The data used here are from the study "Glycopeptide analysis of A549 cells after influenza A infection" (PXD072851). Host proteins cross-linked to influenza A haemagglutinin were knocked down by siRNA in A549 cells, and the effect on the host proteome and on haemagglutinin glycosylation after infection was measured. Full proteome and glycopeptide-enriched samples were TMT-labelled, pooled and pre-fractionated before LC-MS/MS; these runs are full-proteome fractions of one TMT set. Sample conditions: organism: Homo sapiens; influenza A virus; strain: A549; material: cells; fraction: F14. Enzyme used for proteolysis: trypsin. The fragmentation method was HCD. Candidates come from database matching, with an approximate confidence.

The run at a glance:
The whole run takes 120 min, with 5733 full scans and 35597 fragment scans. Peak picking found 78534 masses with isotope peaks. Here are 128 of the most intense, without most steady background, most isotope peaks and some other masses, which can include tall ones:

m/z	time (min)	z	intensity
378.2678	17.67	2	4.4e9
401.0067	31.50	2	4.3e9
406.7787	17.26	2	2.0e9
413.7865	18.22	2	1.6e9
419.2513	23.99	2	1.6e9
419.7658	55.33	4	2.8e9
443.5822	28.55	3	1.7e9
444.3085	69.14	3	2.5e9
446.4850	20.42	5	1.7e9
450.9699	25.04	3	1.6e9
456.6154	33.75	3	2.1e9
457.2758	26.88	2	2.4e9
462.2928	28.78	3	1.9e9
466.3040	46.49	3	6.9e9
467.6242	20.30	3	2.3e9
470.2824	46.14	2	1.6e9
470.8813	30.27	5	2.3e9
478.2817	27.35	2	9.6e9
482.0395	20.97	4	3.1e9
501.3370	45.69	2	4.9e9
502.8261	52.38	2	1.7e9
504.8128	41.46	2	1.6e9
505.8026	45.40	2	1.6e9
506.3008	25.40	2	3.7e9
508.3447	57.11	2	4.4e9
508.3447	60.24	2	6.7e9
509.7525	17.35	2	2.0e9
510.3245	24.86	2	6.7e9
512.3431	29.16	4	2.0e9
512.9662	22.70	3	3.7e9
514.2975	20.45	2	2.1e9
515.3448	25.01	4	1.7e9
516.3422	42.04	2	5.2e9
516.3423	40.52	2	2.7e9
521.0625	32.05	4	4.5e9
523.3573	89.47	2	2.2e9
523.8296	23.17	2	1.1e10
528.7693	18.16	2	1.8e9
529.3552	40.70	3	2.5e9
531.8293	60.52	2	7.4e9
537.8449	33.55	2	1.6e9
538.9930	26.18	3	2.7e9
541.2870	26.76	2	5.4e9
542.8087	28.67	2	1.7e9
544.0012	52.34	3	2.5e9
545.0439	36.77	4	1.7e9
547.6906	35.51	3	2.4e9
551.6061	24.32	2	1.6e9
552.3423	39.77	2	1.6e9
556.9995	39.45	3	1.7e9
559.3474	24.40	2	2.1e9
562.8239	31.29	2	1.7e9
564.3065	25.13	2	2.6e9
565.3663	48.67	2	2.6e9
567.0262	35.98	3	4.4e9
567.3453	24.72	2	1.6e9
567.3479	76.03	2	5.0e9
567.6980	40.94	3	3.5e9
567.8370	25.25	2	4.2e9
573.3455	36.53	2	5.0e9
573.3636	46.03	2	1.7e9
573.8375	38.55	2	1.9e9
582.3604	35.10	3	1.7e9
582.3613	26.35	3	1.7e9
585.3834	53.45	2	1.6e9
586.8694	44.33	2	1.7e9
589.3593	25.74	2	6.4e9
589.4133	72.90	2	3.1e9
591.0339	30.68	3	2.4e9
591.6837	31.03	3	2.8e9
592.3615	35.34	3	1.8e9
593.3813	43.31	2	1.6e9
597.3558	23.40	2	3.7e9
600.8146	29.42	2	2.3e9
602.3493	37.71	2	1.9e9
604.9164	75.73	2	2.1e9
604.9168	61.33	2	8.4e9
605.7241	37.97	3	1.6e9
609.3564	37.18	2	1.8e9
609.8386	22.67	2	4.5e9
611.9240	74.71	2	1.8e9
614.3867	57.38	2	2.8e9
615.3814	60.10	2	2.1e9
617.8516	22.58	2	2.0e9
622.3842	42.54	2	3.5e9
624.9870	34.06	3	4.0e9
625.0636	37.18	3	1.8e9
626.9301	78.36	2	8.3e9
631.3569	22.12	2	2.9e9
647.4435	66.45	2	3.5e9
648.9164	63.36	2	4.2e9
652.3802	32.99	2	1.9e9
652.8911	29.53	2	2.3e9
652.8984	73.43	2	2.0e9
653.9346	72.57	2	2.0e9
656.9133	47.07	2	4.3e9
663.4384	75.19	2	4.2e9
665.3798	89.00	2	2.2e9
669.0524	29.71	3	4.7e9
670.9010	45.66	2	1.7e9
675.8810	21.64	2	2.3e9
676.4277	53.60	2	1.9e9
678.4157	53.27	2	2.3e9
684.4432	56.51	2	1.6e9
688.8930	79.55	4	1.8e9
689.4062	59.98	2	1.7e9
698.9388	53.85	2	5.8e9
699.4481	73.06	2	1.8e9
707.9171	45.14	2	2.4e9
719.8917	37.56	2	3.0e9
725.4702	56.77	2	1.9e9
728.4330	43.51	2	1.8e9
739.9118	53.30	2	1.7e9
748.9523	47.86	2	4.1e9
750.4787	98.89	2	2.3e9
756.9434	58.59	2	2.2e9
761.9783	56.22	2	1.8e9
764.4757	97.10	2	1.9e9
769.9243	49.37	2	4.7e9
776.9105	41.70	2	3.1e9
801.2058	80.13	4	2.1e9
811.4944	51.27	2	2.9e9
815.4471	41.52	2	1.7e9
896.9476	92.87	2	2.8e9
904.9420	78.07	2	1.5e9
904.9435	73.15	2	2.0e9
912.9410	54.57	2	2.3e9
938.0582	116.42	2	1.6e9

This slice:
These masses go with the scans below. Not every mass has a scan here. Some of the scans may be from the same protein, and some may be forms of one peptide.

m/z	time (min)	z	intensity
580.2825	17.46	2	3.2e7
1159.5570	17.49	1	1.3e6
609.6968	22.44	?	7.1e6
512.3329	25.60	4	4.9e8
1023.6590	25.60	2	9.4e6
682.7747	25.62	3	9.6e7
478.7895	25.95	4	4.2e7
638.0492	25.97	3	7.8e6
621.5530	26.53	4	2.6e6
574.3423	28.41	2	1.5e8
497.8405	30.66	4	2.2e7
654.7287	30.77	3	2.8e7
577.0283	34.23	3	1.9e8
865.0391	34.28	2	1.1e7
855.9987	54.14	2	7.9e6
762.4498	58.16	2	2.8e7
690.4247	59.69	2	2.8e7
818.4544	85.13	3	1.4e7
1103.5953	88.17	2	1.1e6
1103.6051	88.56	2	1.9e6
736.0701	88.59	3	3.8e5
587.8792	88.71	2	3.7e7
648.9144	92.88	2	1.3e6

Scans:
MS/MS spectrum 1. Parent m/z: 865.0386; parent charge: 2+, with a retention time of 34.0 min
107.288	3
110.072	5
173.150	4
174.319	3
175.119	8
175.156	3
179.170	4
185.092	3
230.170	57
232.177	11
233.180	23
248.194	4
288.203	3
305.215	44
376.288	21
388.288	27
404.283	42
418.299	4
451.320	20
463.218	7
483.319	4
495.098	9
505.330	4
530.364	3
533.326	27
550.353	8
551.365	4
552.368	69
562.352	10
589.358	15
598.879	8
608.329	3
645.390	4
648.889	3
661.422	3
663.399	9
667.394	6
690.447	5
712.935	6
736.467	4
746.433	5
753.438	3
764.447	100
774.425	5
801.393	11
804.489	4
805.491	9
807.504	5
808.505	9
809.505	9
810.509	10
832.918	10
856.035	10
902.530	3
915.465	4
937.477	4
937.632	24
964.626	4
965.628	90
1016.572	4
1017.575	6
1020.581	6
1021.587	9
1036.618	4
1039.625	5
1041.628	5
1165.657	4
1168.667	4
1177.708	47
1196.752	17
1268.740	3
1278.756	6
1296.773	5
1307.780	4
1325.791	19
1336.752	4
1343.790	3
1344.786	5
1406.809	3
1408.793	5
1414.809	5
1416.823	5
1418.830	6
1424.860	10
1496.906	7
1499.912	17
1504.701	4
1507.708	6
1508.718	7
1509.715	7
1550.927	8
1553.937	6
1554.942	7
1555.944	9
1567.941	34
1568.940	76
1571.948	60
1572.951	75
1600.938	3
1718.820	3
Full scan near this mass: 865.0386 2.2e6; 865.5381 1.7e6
Annotated peaks:
y1	451.320
y2	552.368
y3	667.394
y4	764.447
y5	1196.752
y5++	598.879
y6	1325.791
y6++	663.399
b1	404.283
b2	533.326
b3	965.628
b5	1177.708
b5++	589.358
b6	1278.756
y4-H2O	746.433
y6-H2O	1307.780
a1	376.288
a2	505.330
a3	937.632
precursor-H2O++	856.035
int. K[+304.2071]P	530.364
int. EK[+304.2071]	562.352
int. K[+304.2071]PD	645.390
whole tag	305.215
Best hit: [+304.2071]-VEK[+304.2071]PDTK[+304.2071] (99%)
Protein: Large ribosomal subunit protein eL6 (RPL6, Q02878)

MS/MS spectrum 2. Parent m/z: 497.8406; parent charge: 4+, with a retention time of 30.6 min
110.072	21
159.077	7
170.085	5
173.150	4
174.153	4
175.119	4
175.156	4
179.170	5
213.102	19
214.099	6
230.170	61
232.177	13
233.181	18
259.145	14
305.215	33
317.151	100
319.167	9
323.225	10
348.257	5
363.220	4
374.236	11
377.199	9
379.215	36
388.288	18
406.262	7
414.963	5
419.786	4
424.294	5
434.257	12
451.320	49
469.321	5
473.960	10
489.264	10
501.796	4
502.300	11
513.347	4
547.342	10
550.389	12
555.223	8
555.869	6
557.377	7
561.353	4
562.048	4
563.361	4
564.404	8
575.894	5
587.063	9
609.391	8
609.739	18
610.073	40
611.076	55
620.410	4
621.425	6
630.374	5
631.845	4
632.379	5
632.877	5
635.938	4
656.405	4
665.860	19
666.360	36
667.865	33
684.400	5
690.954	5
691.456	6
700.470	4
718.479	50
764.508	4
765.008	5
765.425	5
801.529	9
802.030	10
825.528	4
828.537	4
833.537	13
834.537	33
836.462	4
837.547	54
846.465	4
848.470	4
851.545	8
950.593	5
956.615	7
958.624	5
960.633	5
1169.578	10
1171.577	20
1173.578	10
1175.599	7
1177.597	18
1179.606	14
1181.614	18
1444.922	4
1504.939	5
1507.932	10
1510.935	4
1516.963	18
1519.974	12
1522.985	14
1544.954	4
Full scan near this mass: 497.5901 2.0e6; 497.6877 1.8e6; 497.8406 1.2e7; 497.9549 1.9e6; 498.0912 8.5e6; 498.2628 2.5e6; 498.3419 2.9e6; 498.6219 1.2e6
Annotated peaks:
y1	451.320
y2	550.389
y3	621.425
y4	718.479
y5++	575.894
b1	406.262
b2++	419.786
b3++	635.938
b3+++	424.294
b6+++	513.347
y4-H2O	700.470
whole tag	305.215
Best hit: [+304.2071]-TK[+304.2071]K[+304.2071]PAVK[+304.2071] (90%)
Protein: Ubiquitin carboxyl-terminal hydrolase 8 (USP8, P40818)

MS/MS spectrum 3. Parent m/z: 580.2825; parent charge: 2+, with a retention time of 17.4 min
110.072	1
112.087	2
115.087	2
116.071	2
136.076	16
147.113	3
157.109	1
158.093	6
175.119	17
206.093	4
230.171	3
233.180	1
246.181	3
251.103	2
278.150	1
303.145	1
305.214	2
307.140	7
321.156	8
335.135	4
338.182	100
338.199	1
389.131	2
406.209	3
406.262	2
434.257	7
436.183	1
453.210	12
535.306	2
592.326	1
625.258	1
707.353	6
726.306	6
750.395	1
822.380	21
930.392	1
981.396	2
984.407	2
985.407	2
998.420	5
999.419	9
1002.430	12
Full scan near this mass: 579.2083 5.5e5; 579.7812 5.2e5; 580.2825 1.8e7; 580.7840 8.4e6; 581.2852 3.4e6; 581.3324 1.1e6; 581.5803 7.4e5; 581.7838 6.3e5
Annotated peaks:
y1	175.119
y2	338.182
y3	453.210
y5	625.258
y6	726.306
b1	434.257
b2	535.306
b3	592.326
b4	707.353
b5	822.380
y1-H2O	157.109
y1-NH3	158.093
y2-NH3	321.156
y3-NH3	436.183
a1	406.262
int. TGDD	389.131
imm. R-NH3	112.087
imm. Y	136.076
whole tag	305.214
Best hit: [+304.2071]-ETGDDYR (99%)
Protein: m7GpppX diphosphatase (DCPS, Q96C86)

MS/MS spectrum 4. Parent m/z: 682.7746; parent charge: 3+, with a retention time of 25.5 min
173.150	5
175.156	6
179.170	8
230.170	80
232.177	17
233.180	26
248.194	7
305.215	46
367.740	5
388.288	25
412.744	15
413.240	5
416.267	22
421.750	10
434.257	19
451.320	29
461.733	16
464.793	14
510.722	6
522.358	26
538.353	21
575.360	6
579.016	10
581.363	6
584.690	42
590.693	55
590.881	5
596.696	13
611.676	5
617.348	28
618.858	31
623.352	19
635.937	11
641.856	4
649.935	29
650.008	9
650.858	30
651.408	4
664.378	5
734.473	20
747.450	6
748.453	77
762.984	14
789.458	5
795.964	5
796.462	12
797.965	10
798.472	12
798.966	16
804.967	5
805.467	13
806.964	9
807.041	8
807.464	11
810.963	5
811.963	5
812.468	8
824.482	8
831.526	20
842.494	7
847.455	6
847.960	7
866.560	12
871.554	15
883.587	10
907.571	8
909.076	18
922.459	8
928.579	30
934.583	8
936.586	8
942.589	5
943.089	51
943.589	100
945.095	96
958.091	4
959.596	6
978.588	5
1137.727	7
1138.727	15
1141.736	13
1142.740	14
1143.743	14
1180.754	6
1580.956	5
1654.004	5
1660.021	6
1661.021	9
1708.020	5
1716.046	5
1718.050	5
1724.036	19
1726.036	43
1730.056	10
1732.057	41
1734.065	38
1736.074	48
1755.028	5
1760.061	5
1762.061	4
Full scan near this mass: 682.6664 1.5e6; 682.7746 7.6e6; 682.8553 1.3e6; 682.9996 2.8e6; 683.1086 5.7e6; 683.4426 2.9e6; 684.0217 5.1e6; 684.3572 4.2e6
Annotated peaks:
y1	451.320
y2	522.358
y4	748.453
y5	1180.754
y5++	590.881
y6+++	538.353
b1	434.257
b2	866.560
b3++	649.935
b5++	762.984
whole tag	305.215
Best hit: [+304.2071]-EK[+304.2071]K[+304.2071]PEAK[+304.2071] (90%)
Protein: Large ribosomal subunit protein eL6 (RPL6, Q02878)

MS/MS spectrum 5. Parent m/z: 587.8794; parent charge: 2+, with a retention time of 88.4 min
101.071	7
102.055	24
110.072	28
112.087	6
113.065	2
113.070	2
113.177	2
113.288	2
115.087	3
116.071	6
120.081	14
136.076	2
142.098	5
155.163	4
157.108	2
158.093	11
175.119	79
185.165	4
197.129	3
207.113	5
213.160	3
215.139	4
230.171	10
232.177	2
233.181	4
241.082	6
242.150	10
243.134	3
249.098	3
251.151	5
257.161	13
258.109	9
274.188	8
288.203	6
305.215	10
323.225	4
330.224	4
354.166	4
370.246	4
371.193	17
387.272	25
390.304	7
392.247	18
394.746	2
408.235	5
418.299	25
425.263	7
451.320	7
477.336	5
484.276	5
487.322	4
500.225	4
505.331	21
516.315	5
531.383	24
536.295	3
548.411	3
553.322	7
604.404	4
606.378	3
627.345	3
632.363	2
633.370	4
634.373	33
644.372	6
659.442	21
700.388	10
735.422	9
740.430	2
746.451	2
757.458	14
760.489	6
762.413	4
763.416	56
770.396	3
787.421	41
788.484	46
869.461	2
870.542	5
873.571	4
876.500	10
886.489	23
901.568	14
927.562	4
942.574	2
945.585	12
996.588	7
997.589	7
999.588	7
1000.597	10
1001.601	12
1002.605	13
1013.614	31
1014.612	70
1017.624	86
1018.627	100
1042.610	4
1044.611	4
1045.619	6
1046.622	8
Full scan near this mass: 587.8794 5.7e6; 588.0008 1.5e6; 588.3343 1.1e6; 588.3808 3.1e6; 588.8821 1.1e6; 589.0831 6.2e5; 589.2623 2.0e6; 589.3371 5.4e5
Annotated peaks:
y1	175.119
y2	274.188
y3	387.272
y4	516.315
y5	644.372
y6	757.458
b1	418.299
b2	531.383
b3	659.442
b4	788.484
b5	901.568
y1-H2O	157.108
y1-NH3	158.093
y2-NH3	257.161
y3-NH3	370.246
y5-NH3	627.345
y6-NH3	740.430
a1	390.304
a4	760.489
a5	873.571
int. LQE	371.193
int. LQEI	484.276
imm. Q	101.071
imm. E	102.055
imm. R-NH3	112.087
whole tag	305.215
Best hit: [+304.2071]-LLQEIVR (99%)
Protein: Protein virilizer homolog (VIRMA, Q69YN4)
Probably co-isolated: [+304.2071]-SIEEIVSFQHLR, 3+, precursor 588.00. Ions: y2 288.203, y3 425.263, b2 505.331, y4 553.322, b3 634.373, y5 700.388, b4 763.416, y6 787.421, b5 876.500, y7 886.489

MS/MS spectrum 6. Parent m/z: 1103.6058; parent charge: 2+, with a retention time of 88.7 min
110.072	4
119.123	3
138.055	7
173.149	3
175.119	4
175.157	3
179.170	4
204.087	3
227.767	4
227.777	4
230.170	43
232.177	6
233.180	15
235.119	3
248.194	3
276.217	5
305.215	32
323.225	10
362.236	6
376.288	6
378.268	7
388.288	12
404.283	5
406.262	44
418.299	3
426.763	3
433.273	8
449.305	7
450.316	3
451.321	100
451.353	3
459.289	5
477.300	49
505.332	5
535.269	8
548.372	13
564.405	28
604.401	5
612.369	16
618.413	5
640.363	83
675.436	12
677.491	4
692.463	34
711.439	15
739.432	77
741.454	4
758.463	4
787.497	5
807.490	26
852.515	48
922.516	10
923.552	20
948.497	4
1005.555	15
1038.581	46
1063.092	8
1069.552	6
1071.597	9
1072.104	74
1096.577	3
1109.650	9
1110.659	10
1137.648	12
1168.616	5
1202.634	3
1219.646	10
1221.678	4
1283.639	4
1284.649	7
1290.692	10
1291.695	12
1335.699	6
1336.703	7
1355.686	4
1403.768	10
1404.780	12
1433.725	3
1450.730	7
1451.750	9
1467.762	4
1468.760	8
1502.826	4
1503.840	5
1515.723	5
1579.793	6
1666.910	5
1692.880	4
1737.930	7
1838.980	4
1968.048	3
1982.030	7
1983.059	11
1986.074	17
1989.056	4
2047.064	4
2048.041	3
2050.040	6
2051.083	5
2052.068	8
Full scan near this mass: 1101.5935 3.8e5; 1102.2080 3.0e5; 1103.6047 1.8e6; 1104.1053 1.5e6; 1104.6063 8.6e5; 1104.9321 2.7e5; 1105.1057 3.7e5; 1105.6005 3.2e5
Annotated peaks:
y1	451.321
y2	564.405
y3	692.463
y4	807.490
y5	922.516
y6	1069.552
y7	1168.616
y8	1283.639
y10	1467.762
b1	406.262
b2	477.300
b3	640.363
b4	739.432
b5	852.515
b6	923.552
b7	1038.581
b8	1137.648
y3-NH3	675.436
y6-CH4SO	1005.555
y8-CH4SO	1219.646
y9-CH4SO	1290.692
y10-CH4SO	1403.768
y10-NH3	1450.730
b2-H2O	459.289
a1	378.268
a2	449.305
a3	612.369
a4	711.439
a8	1109.650
precursor-CH4SO++	1071.597
whole tag	305.215
a8 isotope	1110.659
y9-CH4SO isotope	1291.695
y10-CH4SO isotope	1404.780
Best hit: [+304.2071]-TAYVLADVM[+15.9949]DDQLK[+304.2071] (99%)
Protein: Protein virilizer homolog (VIRMA, Q69YN4)

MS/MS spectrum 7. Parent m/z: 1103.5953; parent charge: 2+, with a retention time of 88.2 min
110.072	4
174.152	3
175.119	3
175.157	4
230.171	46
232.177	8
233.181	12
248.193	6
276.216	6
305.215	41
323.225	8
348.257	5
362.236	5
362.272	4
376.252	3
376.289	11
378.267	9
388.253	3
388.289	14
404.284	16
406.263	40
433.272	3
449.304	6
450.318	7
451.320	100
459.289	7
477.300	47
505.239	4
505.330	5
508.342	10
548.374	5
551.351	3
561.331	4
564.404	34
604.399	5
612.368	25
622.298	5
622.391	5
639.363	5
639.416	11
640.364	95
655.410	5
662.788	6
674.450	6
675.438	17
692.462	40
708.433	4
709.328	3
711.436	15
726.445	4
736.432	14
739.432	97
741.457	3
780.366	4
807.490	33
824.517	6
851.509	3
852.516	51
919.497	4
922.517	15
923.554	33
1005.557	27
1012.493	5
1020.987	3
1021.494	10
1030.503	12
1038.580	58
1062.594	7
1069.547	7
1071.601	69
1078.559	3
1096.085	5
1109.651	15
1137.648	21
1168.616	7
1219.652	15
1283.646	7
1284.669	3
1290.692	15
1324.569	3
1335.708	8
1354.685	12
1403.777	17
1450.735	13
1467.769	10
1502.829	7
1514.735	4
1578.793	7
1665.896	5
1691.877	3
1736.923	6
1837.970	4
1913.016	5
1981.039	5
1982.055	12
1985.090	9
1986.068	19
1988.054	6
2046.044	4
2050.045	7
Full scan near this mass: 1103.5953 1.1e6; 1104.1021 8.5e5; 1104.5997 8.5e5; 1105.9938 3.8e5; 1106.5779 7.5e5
The same precursor as scan 6. The peaks in common include that scan's y2, y3, y4, y5, y6, y7, y8 and y10.
Annotated peaks:
y1	451.320
y2	564.404
y3	692.462
y4	807.490
y5	922.517
y6	1069.547
y7	1168.616
y8	1283.646
y9	1354.685
y10	1467.769
b1	406.263
b2	477.300
b3	640.364
b4	739.432
b5	852.516
b6	923.554
b7	1038.580
b8	1137.648
b11	1514.735
y3-H2O	674.450
y3-NH3	675.438
y6-CH4SO	1005.557
y8-CH4SO	1219.652
y9-CH4SO	1290.692
y10-CH4SO	1403.777
y10-NH3	1450.735
y12-CH4SO	1665.896
b2-H2O	459.289
b10-CH4SO	1335.708
b12-CH4SO	1578.793
b13-CH4SO	1691.877
a1	378.267
a2	449.304
a3	612.368
a4	711.436
a5	824.517
a8	1109.651
precursor-CH4SO++	1071.601
whole tag	305.215
Best hit: [+304.2071]-TAYVLADVM[+15.9949]DDQLK[+304.2071] (90%)
Protein: Protein virilizer homolog (VIRMA, Q69YN4)

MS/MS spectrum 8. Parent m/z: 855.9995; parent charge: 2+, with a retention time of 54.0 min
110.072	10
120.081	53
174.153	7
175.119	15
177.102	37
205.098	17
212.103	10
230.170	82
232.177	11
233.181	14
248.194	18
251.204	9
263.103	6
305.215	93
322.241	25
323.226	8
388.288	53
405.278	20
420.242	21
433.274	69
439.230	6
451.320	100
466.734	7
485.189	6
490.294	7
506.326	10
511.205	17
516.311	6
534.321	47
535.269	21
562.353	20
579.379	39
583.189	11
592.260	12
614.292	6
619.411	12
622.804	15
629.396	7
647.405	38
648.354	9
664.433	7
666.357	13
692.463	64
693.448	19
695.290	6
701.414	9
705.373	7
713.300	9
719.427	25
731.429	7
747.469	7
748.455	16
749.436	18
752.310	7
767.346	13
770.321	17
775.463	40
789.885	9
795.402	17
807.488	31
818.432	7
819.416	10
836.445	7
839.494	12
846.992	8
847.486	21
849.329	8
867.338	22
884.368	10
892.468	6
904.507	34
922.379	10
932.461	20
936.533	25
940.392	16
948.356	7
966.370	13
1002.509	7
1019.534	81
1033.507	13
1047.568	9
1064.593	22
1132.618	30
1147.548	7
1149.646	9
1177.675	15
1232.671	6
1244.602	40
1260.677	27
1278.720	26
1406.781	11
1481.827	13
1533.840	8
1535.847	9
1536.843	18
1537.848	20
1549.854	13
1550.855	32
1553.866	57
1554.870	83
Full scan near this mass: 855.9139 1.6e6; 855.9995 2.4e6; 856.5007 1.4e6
Annotated peaks:
y1	451.320
y2	579.379
y3	692.463
y4	807.488
y5	936.533
y6	1064.593
y7	1177.675
y8	1278.720
b1	433.274
b2	534.321
b3	647.405
b4	775.463
b5	904.507
b6	1019.534
b7	1132.618
b8	1260.677
y2-NH3	562.353
y6-NH3	1047.568
b2-H2O	516.311
b3-H2O	629.396
b6-NH3	1002.509
a1	405.278
a2	506.326
a3	619.411
a4	747.469
precursor-H2O++	846.992
precursor-NH3++	847.486
whole tag	305.215
Best hit: [+304.2071]-QTLQEDLQK[+304.2071] (99%)
Protein: RUN and FYVE domain-containing protein 2 (RUFY2, Q8WXA3)

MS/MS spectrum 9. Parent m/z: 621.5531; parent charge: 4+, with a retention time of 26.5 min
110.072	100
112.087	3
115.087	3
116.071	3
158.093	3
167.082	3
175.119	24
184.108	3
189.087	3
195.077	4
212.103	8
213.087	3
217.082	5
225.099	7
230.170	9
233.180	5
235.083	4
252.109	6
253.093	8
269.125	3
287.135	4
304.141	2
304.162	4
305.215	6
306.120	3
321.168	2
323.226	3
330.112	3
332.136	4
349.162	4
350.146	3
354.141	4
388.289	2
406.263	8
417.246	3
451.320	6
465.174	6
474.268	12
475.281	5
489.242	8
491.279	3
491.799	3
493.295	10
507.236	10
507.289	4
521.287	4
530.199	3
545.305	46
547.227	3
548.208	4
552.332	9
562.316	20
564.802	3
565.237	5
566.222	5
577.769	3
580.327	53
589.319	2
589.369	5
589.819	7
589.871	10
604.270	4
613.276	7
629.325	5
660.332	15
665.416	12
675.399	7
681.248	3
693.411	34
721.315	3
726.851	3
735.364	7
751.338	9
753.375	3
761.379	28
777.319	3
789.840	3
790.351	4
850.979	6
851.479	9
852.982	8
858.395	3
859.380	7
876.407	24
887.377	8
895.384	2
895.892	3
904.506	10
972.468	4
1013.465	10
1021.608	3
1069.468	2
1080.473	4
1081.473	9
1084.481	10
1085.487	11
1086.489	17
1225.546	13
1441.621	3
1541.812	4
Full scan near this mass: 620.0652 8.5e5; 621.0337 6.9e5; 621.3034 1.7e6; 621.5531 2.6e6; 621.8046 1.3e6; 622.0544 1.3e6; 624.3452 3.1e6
Annotated peaks:
y1	175.119
y2	304.162
y3	417.246
y4	474.268
y5	545.305
y6	660.332
y7	761.379
y8	876.407
y9	1013.465
y9++	507.236
y11	1225.546
y11++	613.276
y13	1441.621
y13++	721.315
y14++	789.840
y16++	895.384
b1	406.263
b2	493.295
b3	580.327
b4	693.411
b6	904.506
b7++	521.287
b8++	564.802
b9++	629.325
b11++	735.364
y1-NH3	158.093
y2-NH3	287.135
y8-H2O	858.395
y8-NH3	859.380
y11-H2O++	604.270
b2-H2O	475.281
b3-H2O	562.316
b4-H2O	675.399
b11-NH3++	726.851
a3	552.332
a4	665.416
int. PN-CO	184.108
int. SE-CO	189.087
int. PN	212.103
int. PD	213.087
int. SE	217.082
int. HS	225.099
int. NH	252.109
int. DH	253.093
int. PNH	349.162
int. PDH	350.146
int. HSE	354.141
int. PDHD	465.174
int. PNHSE	565.237
int. PDHDT	566.222
int. PDHDTD	681.248
imm. H	110.072
imm. R-NH3	112.087
whole tag	305.215
y16++ isotope	895.892
Best hit: [+304.2071]-TSSLPNHSEPDHDTDAGLER via the M+1 peak (99%)
Protein: Protein virilizer homolog (VIRMA, Q69YN4)

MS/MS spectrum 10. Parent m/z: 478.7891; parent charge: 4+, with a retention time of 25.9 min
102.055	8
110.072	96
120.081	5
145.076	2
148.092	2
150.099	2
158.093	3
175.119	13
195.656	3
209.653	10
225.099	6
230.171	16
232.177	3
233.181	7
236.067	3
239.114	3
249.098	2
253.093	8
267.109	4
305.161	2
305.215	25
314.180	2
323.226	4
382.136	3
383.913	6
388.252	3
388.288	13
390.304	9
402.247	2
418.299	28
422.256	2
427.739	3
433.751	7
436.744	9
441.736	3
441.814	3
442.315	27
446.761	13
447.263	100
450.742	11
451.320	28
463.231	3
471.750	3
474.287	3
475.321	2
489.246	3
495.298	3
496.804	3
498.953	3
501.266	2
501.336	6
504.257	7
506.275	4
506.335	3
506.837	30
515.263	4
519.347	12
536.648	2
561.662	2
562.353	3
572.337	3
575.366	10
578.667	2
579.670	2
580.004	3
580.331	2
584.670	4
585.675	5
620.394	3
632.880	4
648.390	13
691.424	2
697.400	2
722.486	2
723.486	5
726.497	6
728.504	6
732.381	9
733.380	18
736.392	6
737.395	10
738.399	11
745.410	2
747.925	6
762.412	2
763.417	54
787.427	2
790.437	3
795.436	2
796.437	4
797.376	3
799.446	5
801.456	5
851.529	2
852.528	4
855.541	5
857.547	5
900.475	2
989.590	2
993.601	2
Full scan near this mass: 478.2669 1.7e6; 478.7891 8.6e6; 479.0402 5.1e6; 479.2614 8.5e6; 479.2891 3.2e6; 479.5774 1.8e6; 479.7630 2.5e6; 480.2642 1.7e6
Annotated peaks:
y1	451.320
y2++	442.315
y3++	506.837
y4++	575.366
y4+++	383.913
y5++	632.880
y5+++	422.256
y6++	697.400
y7++	747.925
y7+++	498.953
b1	418.299
b2	519.347
b3	648.390
b4	763.417
b5	900.475
b5++	450.742
b6++	515.263
b2-H2O	501.336
b4-H2O	745.410
b5-H2O++	441.736
a1	390.304
a3	620.394
precursor-H2O++++	474.287
int. DH-CO	225.099
int. HE-CO	239.114
int. HE-H2O	249.098
int. DH	253.093
int. HE	267.109
int. EDH	382.136
int. EK[+304.2071]	562.353
imm. E	102.055
imm. H	110.072
whole tag	305.215
Best hit: [+304.2071]-ITEDHEK[+304.2071]K[+304.2071] (99%)
Protein: Ribosome production factor 2 homolog (RPF2, Q9H7B2)

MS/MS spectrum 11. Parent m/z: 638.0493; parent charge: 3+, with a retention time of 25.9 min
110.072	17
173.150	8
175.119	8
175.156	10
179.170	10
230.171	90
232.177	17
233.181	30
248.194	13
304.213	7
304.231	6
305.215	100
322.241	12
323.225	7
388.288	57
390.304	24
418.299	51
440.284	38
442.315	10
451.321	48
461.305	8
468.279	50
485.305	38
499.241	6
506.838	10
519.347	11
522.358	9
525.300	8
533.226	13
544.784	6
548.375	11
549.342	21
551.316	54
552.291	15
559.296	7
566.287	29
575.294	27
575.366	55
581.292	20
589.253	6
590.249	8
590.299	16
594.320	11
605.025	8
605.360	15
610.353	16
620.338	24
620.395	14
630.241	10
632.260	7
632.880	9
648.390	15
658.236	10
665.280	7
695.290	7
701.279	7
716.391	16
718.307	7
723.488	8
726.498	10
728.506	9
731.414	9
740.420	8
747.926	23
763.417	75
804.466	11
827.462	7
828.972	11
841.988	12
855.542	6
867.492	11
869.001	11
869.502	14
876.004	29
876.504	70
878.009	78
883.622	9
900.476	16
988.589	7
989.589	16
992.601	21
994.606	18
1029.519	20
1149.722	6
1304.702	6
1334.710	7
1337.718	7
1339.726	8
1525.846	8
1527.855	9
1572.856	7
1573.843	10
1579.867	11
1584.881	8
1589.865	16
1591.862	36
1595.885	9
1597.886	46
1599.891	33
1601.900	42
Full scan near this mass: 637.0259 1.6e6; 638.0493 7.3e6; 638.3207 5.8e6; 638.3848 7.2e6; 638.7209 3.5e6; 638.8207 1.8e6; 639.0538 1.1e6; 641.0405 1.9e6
Same neutral mass as scan 10, in a different charge state and at about the same time. The peaks in common include scan 10's b4, b5, y1, y2++, y3++, y4++, y5++ and y7++.
Annotated peaks:
y1	451.321
y2	883.622
y2++	442.315
y3++	506.838
y4	1149.722
y4++	575.366
y5++	632.880
y7++	747.926
b1	418.299
b2	519.347
b3	648.390
b4	763.417
b5	900.476
b6	1029.519
b7++	731.414
a1	390.304
a3	620.395
imm. H	110.072
whole tag	305.215
Best hit: [+304.2071]-ITEDHEK[+304.2071]K[+304.2071] (99%)
Protein: Ribosome production factor 2 homolog (RPF2, Q9H7B2)

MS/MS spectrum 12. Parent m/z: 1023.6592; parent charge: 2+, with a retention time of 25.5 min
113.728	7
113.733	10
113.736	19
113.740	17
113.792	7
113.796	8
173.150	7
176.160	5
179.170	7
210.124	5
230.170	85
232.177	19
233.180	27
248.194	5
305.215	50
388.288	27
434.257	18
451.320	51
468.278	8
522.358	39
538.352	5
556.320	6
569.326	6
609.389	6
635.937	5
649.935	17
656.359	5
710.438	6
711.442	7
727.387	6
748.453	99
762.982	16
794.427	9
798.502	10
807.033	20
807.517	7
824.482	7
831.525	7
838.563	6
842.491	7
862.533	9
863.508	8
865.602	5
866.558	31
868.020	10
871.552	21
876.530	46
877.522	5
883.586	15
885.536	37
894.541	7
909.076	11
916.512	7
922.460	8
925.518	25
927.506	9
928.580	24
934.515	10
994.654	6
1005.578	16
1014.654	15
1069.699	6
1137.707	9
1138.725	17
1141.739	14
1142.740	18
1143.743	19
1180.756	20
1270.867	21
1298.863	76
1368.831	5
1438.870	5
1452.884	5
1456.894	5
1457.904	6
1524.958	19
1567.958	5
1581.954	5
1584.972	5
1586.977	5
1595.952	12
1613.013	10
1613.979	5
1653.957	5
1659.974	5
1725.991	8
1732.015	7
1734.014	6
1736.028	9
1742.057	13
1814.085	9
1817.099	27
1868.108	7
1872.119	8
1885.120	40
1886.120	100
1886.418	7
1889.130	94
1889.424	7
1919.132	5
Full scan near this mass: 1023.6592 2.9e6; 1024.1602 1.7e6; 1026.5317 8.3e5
Same neutral mass as scan 4, in a different charge state and at about the same time. Recurring here: scan 4's b1, b2, b5++, y1, y2, y4 and y5.
Annotated peaks:
y1	451.320
y2	522.358
y4	748.453
y5	1180.756
y6++	807.033
b1	434.257
b2	866.558
b3	1298.863
b5	1524.958
b5++	762.982
b6++	798.502
a2	838.563
a3	1270.867
precursor-H2O++	1014.654
whole tag	305.215
Best hit: [+304.2071]-EK[+304.2071]K[+304.2071]PEAK[+304.2071] (80%); else anything else (20%)
Protein: Large ribosomal subunit protein eL6 (RPL6, Q02878), if the peptide is right

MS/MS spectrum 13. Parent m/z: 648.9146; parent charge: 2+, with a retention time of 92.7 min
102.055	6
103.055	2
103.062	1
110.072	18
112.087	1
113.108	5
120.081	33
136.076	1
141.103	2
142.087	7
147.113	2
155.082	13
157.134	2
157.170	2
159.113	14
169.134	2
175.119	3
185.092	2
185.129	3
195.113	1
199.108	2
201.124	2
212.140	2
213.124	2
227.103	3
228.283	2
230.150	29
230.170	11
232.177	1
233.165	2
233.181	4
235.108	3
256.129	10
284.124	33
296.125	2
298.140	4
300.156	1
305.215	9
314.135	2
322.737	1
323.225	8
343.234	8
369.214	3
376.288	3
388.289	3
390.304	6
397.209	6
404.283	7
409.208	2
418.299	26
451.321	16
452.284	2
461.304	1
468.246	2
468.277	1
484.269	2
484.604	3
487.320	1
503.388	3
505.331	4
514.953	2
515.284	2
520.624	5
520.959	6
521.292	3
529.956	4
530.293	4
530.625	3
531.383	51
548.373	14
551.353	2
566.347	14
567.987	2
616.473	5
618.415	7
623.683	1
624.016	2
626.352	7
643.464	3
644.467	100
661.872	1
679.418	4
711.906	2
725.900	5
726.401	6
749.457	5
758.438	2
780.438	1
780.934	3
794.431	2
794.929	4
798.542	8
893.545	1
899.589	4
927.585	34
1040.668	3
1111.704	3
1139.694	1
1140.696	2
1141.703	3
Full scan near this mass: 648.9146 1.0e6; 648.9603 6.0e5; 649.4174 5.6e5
Annotated peaks: nothing assigned
Best hit: not identified

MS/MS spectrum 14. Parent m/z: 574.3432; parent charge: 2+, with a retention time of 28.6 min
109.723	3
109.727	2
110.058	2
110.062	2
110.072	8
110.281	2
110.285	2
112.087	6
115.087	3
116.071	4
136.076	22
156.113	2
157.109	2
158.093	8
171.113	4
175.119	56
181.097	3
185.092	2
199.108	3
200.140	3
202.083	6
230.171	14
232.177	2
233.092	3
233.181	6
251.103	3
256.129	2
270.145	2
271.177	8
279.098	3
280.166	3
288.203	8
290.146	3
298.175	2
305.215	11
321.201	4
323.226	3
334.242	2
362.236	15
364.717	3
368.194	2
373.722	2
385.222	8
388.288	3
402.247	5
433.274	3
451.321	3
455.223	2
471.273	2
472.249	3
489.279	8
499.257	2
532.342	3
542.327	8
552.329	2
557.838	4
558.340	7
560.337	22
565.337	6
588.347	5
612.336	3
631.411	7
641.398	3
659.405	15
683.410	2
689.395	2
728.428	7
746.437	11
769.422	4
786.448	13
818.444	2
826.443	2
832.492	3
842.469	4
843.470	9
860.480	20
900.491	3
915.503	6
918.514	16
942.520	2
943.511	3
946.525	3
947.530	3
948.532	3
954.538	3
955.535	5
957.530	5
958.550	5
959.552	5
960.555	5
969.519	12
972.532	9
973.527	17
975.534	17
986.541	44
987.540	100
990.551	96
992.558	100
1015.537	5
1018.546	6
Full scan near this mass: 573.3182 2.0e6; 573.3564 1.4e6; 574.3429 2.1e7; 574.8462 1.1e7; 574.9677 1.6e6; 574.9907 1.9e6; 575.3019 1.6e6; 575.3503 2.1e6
Annotated peaks:
y1	175.119
y2	288.203
y3	402.247
y4	489.279
y5	588.347
y6	689.395
y7	786.448
b1	362.236
b3	560.337
b4	659.405
b5	746.437
b6	860.480
y1-H2O	157.109
y1-NH3	158.093
y2-NH3	271.177
y3-NH3	385.222
y4-H2O	471.273
y4-NH3	472.249
y7-NH3	769.422
b3-H2O	542.327
b4-H2O	641.398
b5-H2O	728.428
b6-H2O	842.469
a1	334.242
a3	532.342
a4	631.411
a6	832.492
precursor-H2O++	565.337
int. PTV-H2O	280.166
int. PTV	298.175
int. PTVSNI	612.336
imm. R-NH3	112.087
whole tag	305.215
Best hit: [+304.2071]-GPTVSNIR (99%)
Protein: Ribosome production factor 2 homolog (RPF2, Q9H7B2)

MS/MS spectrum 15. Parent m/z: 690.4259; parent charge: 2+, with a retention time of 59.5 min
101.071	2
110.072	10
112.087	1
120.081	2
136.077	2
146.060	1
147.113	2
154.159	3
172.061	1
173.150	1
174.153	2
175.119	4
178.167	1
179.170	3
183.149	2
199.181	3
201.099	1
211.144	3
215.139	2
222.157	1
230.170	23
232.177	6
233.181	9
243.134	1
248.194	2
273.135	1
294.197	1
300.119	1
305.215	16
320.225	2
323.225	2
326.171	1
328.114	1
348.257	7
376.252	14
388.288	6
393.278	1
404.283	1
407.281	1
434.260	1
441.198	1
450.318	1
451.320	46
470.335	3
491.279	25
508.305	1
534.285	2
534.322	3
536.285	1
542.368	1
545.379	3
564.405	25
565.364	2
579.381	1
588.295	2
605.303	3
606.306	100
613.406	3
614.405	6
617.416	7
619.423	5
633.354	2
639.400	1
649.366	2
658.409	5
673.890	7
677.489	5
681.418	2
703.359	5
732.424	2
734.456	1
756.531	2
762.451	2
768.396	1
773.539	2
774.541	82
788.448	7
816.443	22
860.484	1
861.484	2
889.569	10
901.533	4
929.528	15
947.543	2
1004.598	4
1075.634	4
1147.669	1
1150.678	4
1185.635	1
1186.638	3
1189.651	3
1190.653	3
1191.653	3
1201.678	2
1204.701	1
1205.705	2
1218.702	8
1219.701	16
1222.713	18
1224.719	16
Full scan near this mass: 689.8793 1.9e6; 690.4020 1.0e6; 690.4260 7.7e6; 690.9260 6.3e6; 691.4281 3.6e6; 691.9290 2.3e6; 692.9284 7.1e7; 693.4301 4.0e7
Annotated peaks:
y1	451.320
y2	564.405
y3	677.489
y4	774.541
y5	889.569
y6	1004.598
b1	376.252
b2	491.279
b3	606.306
b4	703.359
b5	816.443
b6	929.528
y4-H2O	756.531
b3-H2O	588.295
a1	348.257
a5	788.448
a6	901.533
precursor-H2O++	681.418
int. PL-CO	183.149
int. PL	211.144
int. DPL	326.171
int. DDP	328.114
int. DDPL	441.198
whole tag	305.215
Best hit: [+304.2071]-ADDPLLK[+304.2071] (75%); else [+304.2071]-ADDPIIK[+304.2071] (20%)
The sequence fits with Ile and with Leu.
Protein: m7GpppX diphosphatase (DCPS, Q96C86) (or a close relative)

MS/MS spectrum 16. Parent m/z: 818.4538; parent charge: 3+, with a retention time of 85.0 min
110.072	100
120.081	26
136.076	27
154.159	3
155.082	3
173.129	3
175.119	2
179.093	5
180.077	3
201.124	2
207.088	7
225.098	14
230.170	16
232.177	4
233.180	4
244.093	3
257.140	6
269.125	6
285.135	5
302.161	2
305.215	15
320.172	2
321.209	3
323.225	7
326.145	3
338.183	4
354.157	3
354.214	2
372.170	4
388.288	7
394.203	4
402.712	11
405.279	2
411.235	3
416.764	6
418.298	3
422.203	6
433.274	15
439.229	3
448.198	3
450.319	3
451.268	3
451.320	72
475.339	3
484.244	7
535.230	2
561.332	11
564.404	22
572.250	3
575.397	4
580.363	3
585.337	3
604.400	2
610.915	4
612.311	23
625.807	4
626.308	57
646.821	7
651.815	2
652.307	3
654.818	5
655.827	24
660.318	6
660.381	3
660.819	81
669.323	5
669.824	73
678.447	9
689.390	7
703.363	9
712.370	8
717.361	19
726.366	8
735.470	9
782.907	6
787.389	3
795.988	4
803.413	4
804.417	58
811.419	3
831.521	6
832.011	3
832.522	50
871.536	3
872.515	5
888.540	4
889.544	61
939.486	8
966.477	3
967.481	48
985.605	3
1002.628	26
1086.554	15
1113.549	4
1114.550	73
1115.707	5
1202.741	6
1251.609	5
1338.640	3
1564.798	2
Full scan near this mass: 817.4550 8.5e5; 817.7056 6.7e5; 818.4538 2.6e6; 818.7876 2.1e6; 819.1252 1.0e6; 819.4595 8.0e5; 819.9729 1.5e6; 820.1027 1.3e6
Annotated peaks:
y1	451.320
y2	564.404
y3	678.447
y4	735.470
y5	832.522
y5++	416.764
y6	889.544
y7	1002.628
y8	1115.707
y9	1202.741
b1	433.274
b2	561.332
b3	689.390
b4	804.417
b5	967.481
b6	1114.550
b7	1251.609
b7++	626.308
b8	1338.640
b8++	669.824
b9++	726.366
b10	1564.798
b10++	782.907
b11++	811.419
y6-NH3	872.515
y7-NH3	985.605
b4-NH3	787.389
b8-H2O++	660.819
b9-H2O++	717.361
a1	405.279
a5	939.486
a6	1086.554
int. GP	155.082
int. SI-CO	173.129
int. SI	201.124
int. HS-H2O	207.088
int. HS	225.098
int. QD	244.093
int. FH-CO	257.140
int. PGN	269.125
int. FH	285.135
int. HSI-H2O	320.172
int. GPGN	326.145
int. HSI	338.183
int. FHS-H2O	354.157
int. FHS	372.170
int. YFH	448.198
int. HSIL	451.268
int. YFHS	535.230
imm. H	110.072
imm. F	120.081
imm. Y	136.076
whole tag	305.215
Best hit: [+304.2071]-QQQDYFHSILGPGNIK[+304.2071] (99%)
Protein: Ubiquitin carboxyl-terminal hydrolase 8 (USP8, P40818)

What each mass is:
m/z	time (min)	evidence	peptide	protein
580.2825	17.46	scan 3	[+304.2071]-ETGDDYR	DCPS
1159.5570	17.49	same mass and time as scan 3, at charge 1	[+304.2071]-ETGDDYR	DCPS
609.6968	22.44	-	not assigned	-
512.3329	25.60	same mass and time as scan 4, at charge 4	[+304.2071]-EK[+304.2071]K[+304.2071]PEAK[+304.2071]	RPL6
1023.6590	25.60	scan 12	[+304.2071]-EK[+304.2071]K[+304.2071]PEAK[+304.2071] (uncertain)	RPL6, if the peptide is right
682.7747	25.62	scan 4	[+304.2071]-EK[+304.2071]K[+304.2071]PEAK[+304.2071]	RPL6
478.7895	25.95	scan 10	[+304.2071]-ITEDHEK[+304.2071]K[+304.2071]	RPF2
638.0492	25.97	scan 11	[+304.2071]-ITEDHEK[+304.2071]K[+304.2071]	RPF2
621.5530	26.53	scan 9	[+304.2071]-TSSLPNHSEPDHDTDAGLER via the M+1 peak	VIRMA
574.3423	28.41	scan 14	[+304.2071]-GPTVSNIR	RPF2
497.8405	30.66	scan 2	[+304.2071]-TK[+304.2071]K[+304.2071]PAVK[+304.2071]	USP8
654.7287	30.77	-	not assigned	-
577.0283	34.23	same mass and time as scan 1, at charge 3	[+304.2071]-VEK[+304.2071]PDTK[+304.2071]	RPL6
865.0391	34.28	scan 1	[+304.2071]-VEK[+304.2071]PDTK[+304.2071]	RPL6
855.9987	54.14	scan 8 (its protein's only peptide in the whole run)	[+304.2071]-QTLQEDLQK[+304.2071]	RUFY2 (rests on one peptide)
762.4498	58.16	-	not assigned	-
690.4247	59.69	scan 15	[+304.2071]-ADDPLLK[+304.2071] (I or L uncertain)	DCPS (or a close relative)
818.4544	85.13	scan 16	[+304.2071]-QQQDYFHSILGPGNIK[+304.2071]	USP8
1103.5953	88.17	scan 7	[+304.2071]-TAYVLADVM[+15.9949]DDQLK[+304.2071]	VIRMA
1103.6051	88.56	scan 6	[+304.2071]-TAYVLADVM[+15.9949]DDQLK[+304.2071]	VIRMA
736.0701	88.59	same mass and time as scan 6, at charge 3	[+304.2071]-TAYVLADVM[+15.9949]DDQLK[+304.2071]	VIRMA
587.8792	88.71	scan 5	[+304.2071]-LLQEIVR	VIRMA
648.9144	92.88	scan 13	not assigned	-

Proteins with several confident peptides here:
- Scans 1 and 4: 2 peptides of Large ribosomal subunit protein eL6 (RPL6, Q02878). These scans cover residues 6-19 of its 288 residues. Scan 12 may belong here too.
- Scans 2 and 16: 2 peptides of Ubiquitin carboxyl-terminal hydrolase 8 (USP8, P40818). These scans cover residues 81-96 and 410-416 of its 1118 residues.
- Scans 3 and 15: 2 peptides of m7GpppX diphosphatase (DCPS, Q96C86). These scans cover residues 153-159 and 323-329 of its 337 residues. 1 of the peptides could also come from a close relative.
- Scans 5, 6, 7 and 9: 3 peptides of Protein virilizer homolog (VIRMA, Q69YN4). These scans cover residues 577-596, 1157-1163 and 1516-1529 of its 1812 residues.
- Scans 10, 11 and 14: 2 peptides of Ribosome production factor 2 homolog (RPF2, Q9H7B2). These scans cover residues 169-176 and 292-299 of its 306 residues.